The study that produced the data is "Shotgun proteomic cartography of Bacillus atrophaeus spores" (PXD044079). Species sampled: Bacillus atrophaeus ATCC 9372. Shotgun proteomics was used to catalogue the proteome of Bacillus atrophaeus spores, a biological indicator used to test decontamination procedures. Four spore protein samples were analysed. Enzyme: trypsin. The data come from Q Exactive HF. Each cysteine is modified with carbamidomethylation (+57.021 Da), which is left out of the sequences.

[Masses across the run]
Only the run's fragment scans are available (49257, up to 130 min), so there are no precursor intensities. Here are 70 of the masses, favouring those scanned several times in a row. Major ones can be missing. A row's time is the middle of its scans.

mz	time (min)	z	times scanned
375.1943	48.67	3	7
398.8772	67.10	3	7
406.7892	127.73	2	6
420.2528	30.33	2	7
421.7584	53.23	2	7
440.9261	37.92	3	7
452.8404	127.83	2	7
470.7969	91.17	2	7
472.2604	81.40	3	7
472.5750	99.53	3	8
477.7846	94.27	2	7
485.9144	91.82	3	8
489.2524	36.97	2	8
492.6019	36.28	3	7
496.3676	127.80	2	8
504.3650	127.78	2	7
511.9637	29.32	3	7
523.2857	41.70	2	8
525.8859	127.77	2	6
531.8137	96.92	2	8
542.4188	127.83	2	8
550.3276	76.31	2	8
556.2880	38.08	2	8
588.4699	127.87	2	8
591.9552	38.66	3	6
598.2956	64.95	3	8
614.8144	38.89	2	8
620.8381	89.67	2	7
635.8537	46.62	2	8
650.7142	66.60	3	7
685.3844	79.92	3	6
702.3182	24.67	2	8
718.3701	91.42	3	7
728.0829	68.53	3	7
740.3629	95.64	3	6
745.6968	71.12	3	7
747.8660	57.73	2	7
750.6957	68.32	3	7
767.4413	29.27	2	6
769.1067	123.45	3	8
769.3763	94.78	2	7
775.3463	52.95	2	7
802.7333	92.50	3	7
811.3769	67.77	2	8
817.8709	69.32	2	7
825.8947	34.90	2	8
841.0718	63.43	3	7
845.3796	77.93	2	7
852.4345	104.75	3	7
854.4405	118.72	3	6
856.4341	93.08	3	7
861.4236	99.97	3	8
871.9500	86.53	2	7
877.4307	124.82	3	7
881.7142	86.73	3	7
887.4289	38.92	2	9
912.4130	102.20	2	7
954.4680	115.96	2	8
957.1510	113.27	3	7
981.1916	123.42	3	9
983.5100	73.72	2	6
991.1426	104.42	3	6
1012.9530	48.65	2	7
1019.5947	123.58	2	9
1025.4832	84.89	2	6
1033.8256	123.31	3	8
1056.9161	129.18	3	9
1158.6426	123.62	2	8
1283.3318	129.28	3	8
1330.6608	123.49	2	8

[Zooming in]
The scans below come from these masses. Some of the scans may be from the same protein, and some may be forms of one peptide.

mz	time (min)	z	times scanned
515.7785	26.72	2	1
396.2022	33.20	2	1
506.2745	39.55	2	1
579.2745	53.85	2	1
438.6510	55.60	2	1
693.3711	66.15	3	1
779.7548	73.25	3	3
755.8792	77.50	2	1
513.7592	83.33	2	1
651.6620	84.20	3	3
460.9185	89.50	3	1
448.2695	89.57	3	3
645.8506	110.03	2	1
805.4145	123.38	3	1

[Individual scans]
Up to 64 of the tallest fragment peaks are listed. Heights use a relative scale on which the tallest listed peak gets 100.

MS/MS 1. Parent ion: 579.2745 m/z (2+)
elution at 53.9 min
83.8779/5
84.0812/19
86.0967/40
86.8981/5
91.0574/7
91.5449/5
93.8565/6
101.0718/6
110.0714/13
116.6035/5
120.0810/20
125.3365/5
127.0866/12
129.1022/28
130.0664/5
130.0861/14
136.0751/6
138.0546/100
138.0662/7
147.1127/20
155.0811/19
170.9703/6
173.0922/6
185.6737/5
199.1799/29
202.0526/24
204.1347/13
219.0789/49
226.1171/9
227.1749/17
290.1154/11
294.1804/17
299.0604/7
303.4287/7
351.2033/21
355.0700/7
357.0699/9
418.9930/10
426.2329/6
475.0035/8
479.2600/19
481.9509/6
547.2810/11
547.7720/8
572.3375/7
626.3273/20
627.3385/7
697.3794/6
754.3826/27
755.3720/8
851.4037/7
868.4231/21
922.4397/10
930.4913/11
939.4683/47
Likeliest peptide: AM(+15.99)ANGAFGQFK [very high]
Source protein: YugJ (BATR1942_13530, A0ABN3ZCA4)
Peaks accounted for: {"immonium K-NH3": 84.08, "immonium Q": 101.07, "immonium F": 120.08, "y1-H2O": 129.10, "y1-NH3": 130.09, "y1": 147.11, "b2-CH4SO": 155.08, "b2": 219.08, "b3-CH4SO": 226.12, "b3": 290.12, "y2": 294.18, "y4": 479.26, "y5": 626.33, "y7": 754.38, "y8-NH3": 851.40, "y8": 868.42, "y9-NH3": 922.44, "y9": 939.47}

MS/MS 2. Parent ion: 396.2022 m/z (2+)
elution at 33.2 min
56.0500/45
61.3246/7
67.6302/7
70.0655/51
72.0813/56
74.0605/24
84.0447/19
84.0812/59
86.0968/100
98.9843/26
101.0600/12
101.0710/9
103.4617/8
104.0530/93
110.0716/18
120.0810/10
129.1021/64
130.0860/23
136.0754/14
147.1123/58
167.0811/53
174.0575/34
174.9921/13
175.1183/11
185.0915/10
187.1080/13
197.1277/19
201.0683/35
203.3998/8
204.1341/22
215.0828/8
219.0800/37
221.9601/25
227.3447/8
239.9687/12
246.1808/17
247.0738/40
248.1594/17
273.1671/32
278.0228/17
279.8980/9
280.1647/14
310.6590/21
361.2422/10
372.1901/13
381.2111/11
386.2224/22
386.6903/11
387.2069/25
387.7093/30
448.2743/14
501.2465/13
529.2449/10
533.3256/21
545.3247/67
Likeliest peptide: MDPSLTK [very high]
Source protein: Riboflavin synthase (BATR1942_09515, A0ABM5LYC9)
Peaks accounted for: {"immonium P": 70.07, "immonium T": 74.06, "immonium K-NH3": 84.08, "immonium L/I": 86.10, "immonium M": 104.05, "y1-H2O": 129.10, "y1-NH3": 130.09, "y1": 147.11, "a2": 219.08, "b2": 247.07, "y2": 248.16, "y5^2": 273.17, "y3": 361.24, "y4": 448.27, "y5": 545.32}

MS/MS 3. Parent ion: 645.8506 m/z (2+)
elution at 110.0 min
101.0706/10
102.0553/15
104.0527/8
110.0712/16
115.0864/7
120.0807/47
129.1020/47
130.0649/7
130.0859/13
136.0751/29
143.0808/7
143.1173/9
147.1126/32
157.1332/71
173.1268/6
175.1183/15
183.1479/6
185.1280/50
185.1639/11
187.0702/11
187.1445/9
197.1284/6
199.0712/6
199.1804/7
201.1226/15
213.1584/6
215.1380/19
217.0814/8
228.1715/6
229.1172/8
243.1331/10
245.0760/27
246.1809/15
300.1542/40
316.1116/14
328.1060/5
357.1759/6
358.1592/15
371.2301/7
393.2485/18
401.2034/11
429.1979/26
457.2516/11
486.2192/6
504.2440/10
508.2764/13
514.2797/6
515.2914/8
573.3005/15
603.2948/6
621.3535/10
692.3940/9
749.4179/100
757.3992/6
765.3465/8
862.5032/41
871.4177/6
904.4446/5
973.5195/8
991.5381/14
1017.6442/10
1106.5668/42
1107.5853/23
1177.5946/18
Likeliest peptide: LADELGALDFVK [very high]
Source protein: 7-cyano-7-deazaguanine synthase (queC, A0ABM5LVU9)
Peaks accounted for: {"immonium E": 102.06, "immonium F": 120.08, "y1-H2O": 129.10, "y1-NH3": 130.09, "y1": 147.11, "a2": 157.13, "b2": 185.13, "internal AD": 187.07, "internal LD-CO": 201.12, "internal EL-CO": 215.14, "internal DE-CO": 217.08, "y2-H2O": 228.17, "internal LD": 229.12, "internal EL": 243.13, "internal DE": 245.08, "y2": 246.18, "b3": 300.15, "internal ADE": 316.11, "internal GALD": 357.18, "internal DEL": 358.16, "y3": 393.25, "a4": 401.20, "b4": 429.20, "y4": 508.28, "y5": 621.35, "y6": 692.39, "y7": 749.42, "y8": 862.50, "y9-H2O": 973.52, "y9": 991.54, "y10": 1106.57, "y11": 1177.59}

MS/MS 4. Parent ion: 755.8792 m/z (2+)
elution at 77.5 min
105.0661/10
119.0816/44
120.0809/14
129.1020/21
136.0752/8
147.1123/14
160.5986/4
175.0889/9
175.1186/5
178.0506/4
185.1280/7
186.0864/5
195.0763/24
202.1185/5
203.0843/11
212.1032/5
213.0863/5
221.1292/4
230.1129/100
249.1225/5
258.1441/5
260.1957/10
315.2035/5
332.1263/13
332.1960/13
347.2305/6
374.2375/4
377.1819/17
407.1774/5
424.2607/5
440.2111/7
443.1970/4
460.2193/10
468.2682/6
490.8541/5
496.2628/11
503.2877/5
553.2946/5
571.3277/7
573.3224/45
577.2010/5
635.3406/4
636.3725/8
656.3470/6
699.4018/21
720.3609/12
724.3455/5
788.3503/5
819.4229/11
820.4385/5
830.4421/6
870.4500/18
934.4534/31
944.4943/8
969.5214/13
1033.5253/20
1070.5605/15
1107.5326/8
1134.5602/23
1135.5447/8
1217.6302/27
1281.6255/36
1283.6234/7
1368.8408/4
Likeliest peptide: TQFTVDVM(+15.99)PETVK [very high]
Source protein: Riboflavin synthase (BATR1942_09515, A0ABM5LYC9)
Peaks accounted for: {"immonium F": 120.08, "y1-H2O": 129.10, "y1": 147.11, "a2": 202.12, "b2-H2O": 212.10, "b2-NH3": 213.09, "internal FT-CO": 221.13, "b2": 230.11, "internal FT": 249.12, "y3": 347.23, "b3": 377.18, "b4-H2O": 460.22, "y5": 573.32, "y6": 720.36, "y7": 819.42, "y8-CH4SO": 870.45, "y8": 934.45, "y9-CH4SO": 969.52, "y9": 1033.53, "y10": 1134.56, "y11-CH4SO": 1217.63, "y11": 1281.63}
Probably mixed in: MAEAYNMPVENIK (2+), giving b2 203.08, y2 260.20, b3 332.13, y3 374.24, y6 699.40, y7 830.44

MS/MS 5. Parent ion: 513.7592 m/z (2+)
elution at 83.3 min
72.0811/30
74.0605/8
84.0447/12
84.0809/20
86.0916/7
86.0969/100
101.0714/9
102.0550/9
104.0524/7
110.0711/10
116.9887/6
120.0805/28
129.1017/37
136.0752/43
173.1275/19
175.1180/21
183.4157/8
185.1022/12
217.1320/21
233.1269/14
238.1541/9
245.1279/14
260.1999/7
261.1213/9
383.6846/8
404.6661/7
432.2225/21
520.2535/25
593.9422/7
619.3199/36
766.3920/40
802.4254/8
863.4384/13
Likeliest peptide: YPFVMVDR [very high]
Source protein: (3R)-hydroxymyristoyl-ACP dehydratase (fabZ, A0ABM5LTM0)
Peaks accounted for: {"immonium V": 72.08, "immonium M": 104.05, "immonium F": 120.08, "immonium Y": 136.08, "y1": 175.12, "internal PF-CO": 217.13, "a2": 233.13, "internal PF": 245.13, "b2": 261.12, "y7^2": 432.22, "y4": 520.25, "y5": 619.32, "y6": 766.39, "y7": 863.44}

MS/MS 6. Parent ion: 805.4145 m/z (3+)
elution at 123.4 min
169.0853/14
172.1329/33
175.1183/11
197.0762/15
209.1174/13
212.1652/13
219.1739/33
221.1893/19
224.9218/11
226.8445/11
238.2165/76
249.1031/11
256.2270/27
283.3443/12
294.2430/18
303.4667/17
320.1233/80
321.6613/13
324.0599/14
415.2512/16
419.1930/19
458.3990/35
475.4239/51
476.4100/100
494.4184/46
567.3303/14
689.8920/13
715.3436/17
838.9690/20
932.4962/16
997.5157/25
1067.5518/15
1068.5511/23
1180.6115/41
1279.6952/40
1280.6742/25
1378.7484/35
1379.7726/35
Likeliest peptide: no peptide assigned

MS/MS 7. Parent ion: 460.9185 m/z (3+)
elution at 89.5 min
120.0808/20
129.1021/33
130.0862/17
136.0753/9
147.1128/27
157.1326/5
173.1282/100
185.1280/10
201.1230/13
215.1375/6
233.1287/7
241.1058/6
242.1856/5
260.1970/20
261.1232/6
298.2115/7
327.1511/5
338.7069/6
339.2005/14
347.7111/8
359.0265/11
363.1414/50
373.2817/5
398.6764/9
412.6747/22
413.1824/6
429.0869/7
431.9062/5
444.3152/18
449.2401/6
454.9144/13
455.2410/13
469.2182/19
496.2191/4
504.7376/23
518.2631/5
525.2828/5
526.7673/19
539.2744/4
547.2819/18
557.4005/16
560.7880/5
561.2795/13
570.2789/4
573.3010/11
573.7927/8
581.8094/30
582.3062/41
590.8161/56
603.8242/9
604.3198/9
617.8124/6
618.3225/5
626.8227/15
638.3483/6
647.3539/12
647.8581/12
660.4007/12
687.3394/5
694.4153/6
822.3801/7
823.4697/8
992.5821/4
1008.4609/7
Likeliest peptide: none found

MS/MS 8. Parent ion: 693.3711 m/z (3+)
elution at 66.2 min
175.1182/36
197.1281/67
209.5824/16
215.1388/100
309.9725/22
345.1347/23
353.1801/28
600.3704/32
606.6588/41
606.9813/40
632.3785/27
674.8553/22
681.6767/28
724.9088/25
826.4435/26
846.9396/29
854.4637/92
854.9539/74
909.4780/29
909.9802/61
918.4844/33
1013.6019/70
Likeliest peptide: EIQGSDNAHLGVLNVKVER [high]
Source protein: Pyridoxal 5'-phosphate synthase subunit PdxT (pdxT, A0ABN3ZGK7)
Peaks accounted for: {"y1": 175.12, "a2": 215.14, "b3-H2O": 353.18, "y11^2": 632.38, "y13^2": 724.91, "y16^2": 854.46, "y17-H2O^2": 909.48, "y17-NH3^2": 909.98, "y17^2": 918.48, "y9": 1013.60}

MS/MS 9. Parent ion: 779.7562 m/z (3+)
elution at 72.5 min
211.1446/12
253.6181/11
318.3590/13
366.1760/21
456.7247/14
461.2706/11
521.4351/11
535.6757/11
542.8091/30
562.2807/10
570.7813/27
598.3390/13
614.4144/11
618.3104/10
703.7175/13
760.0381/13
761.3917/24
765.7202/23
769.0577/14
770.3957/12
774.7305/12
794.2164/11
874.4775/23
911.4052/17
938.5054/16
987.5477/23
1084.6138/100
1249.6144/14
Likeliest peptide: IDHSIETDKTLPLLYHTNVK [high]
Source protein: (3R)-hydroxymyristoyl-ACP dehydratase (fabZ, A0ABM5LTM0)
Peaks accounted for: {"internal LP": 211.14, "b3": 366.18, "y4": 461.27, "y9^2": 542.81, "b10^2": 570.78, "b11-H2O^2": 618.31, "y18^3": 703.72, "y6": 761.39, "y7": 874.48, "b8": 911.41, "y8": 987.55, "y9": 1084.61}

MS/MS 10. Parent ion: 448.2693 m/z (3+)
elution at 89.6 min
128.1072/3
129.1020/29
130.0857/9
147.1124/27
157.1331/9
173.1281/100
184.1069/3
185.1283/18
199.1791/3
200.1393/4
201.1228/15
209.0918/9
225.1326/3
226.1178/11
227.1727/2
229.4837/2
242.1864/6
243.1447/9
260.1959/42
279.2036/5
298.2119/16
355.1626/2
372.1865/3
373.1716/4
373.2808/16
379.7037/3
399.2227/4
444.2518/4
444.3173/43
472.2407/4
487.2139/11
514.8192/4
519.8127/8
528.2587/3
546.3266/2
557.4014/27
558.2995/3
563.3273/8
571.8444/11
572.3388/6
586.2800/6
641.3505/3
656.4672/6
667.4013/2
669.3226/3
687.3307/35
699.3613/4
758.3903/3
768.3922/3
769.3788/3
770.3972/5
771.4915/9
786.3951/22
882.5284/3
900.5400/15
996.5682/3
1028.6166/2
Likeliest peptide: SLNKEDVLAILK [very high]
Source protein: YugJ (BATR1942_13530, A0ABN3ZCA4)
Peaks accounted for: {"y1-H2O": 129.10, "y1-NH3": 130.09, "y1": 147.11, "internal LA-CO": 157.13, "a2": 173.13, "internal LA": 185.13, "internal IL-CO": 199.18, "b2": 201.12, "internal IL": 227.17, "y2-H2O": 242.19, "internal NK": 243.14, "y2": 260.20, "y5^2": 279.20, "internal LAI": 298.21, "internal KED-H2O": 355.16, "internal NKE": 372.19, "internal KED": 373.17, "y3": 373.28, "internal DVLA": 399.22, "y4": 444.32, "internal KEDV": 472.24, "internal NKED": 487.21, "y9^2": 514.82, "y5": 557.40, "y10-NH3^2": 563.33, "y10^2": 571.84, "y6": 656.47, "b6-H2O": 669.32, "b6": 687.33, "b7-H2O": 768.39, "b7-NH3": 769.38, "y7": 771.49, "b7": 786.40, "y8-H2O": 882.53, "y8": 900.54}

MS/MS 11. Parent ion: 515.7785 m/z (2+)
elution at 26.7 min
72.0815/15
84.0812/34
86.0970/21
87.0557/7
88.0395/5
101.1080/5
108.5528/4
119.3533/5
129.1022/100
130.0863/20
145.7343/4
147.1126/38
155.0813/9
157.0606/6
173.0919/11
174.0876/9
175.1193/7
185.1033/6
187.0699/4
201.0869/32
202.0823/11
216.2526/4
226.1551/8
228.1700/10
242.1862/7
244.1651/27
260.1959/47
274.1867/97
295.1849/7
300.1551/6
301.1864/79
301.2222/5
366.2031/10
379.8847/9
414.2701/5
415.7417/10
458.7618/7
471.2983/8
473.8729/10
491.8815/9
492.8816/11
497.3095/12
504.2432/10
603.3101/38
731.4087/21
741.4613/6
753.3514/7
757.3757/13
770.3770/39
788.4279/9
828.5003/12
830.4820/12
Likeliest peptide: AEVKVDDVR [very high]
Source protein: (3R)-hydroxymyristoyl-ACP dehydratase (fabZ, A0ABM5LTM0)
Peaks accounted for: {"immonium V": 72.08, "immonium K-NH3": 84.08, "immonium D": 88.04, "immonium K": 101.11, "a2": 173.09, "y1": 175.12, "b2": 201.09, "y2": 274.19, "b3": 300.16, "y6^2": 366.20, "y7^2": 415.74, "y4": 504.24, "y5": 603.31, "y6": 731.41, "b7": 757.38, "y7": 830.48}

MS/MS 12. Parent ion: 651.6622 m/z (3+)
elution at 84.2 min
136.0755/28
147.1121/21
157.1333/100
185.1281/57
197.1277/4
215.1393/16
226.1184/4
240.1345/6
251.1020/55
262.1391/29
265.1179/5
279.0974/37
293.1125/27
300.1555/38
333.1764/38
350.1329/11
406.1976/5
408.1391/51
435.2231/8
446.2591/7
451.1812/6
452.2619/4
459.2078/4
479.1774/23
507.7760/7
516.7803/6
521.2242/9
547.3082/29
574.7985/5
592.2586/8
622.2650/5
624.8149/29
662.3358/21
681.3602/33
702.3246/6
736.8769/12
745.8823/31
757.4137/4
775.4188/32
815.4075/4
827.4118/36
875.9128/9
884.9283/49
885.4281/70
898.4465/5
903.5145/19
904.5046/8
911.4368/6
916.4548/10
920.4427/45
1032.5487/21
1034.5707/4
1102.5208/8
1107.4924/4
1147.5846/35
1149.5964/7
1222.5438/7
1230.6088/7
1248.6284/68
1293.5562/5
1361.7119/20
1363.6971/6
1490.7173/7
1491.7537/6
Likeliest peptide: LADYEITDEKLDTIADK [very high]
Source protein: YugJ (BATR1942_13530, A0ABN3ZCA4)
Peaks accounted for: {"immonium Y": 136.08, "y1": 147.11, "a2": 157.13, "b2": 185.13, "internal IT-H2O": 197.13, "internal IT": 215.14, "internal DY-CO": 251.10, "y2": 262.14, "internal YE-CO": 265.12, "internal DY": 279.10, "internal YE": 293.11, "b3": 300.16, "y3": 333.18, "internal ADY": 350.13, "internal YEI": 406.20, "internal DYE": 408.14, "y4": 446.26, "y8^2": 452.26, "internal EITD": 459.21, "internal ADYE": 479.18, "y9-H2O^2": 507.78, "y9^2": 516.78, "internal DYEI": 521.22, "y5": 547.31, "b5": 592.26, "y11^2": 624.81, "y6": 662.34, "y12^2": 681.36, "y13-H2O^2": 736.88, "y13^2": 745.88, "y7-H2O": 757.41, "y7": 775.42, "y14^2": 827.41, "y15-H2O^2": 875.91, "y15^2": 884.93, "y15^2 13C": 885.43, "y8": 903.51, "y16-H2O^2": 911.44, "y16^2": 920.44, "y9": 1032.55, "y10": 1147.58, "y11-H2O": 1230.61, "y11": 1248.63, "y12": 1361.71}

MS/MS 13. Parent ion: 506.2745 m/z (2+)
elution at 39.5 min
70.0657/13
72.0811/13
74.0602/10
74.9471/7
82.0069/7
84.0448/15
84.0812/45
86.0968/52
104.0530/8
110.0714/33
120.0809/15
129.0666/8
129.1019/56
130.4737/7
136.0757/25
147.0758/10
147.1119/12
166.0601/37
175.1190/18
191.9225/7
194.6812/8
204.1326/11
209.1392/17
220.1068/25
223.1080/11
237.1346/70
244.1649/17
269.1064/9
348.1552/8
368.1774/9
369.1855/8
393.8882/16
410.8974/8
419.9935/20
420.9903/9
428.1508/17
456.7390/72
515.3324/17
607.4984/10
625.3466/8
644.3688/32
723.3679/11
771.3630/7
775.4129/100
Likeliest peptide: VHMEVLQR [very high]
Source protein: Methyltransferase with RNA binding domain (BATR1942_10440, A0ABM5LYP9)
Peaks accounted for: {"immonium V": 72.08, "immonium E-H2O": 84.04, "immonium L/I": 86.10, "immonium M": 104.05, "immonium H": 110.07, "y1": 175.12, "a2": 209.14, "b2": 237.13, "internal HM": 269.11, "b3": 368.18, "y7^2": 456.74, "y4": 515.33, "y5": 644.37, "y6": 775.41}

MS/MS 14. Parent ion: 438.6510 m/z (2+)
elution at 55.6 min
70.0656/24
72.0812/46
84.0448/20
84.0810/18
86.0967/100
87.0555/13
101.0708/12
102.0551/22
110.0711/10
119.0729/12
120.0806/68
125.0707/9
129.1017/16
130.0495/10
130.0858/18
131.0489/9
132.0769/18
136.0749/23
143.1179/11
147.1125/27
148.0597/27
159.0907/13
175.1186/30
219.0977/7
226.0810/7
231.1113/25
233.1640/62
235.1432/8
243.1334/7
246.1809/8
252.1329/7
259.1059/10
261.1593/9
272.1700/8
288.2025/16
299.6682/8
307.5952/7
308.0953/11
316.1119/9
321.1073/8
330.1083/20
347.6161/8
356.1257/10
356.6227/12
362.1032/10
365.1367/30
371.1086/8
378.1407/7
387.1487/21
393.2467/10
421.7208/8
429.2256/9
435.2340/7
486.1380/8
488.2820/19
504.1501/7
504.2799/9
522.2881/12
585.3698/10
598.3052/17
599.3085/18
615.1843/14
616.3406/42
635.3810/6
Likeliest peptide: no reliable match

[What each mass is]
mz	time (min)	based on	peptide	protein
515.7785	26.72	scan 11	AEVKVDDVR	fabZ
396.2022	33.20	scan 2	MDPSLTK	Riboflavin synthase (A0ABM5LYC9)
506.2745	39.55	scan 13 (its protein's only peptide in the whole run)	VHMEVLQR	Methyltransferase with RNA binding domain (A0ABM5LYP9) (rests on one peptide)
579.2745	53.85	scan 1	AM(+15.99)ANGAFGQFK	YugJ (A0ABN3ZCA4)
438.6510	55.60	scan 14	unknown	-
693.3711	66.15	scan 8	EIQGSDNAHLGVLNVKVER	pdxT
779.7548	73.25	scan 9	IDHSIETDKTLPLLYHTNVK	fabZ
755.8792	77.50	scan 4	TQFTVDVM(+15.99)PETVK	Riboflavin synthase (A0ABM5LYC9)
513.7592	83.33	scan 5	YPFVMVDR	fabZ
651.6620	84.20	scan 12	LADYEITDEKLDTIADK	YugJ (A0ABN3ZCA4)
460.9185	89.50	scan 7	unknown	-
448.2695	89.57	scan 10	SLNKEDVLAILK	YugJ (A0ABN3ZCA4)
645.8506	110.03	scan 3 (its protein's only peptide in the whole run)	LADELGALDFVK	queC (rests on one peptide)
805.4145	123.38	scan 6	unknown	-

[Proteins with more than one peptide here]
- Scans 1, 10 and 12: 3 peptides of YugJ (BATR1942_13530, A0ABN3ZCA4). These scans cover residues 345-384 of its 387 residues.
- Scans 2 and 4: 2 peptides of Riboflavin synthase (BATR1942_09515, A0ABM5LYC9). These scans cover residues 56-68 and 124-130 of its 215 residues.
- Scans 5, 9 and 11: 3 peptides of (3R)-hydroxymyristoyl-ACP dehydratase (fabZ, A0ABM5LTM0). These scans cover residues 17-24, 76-95 and 124-132 of its 146 residues.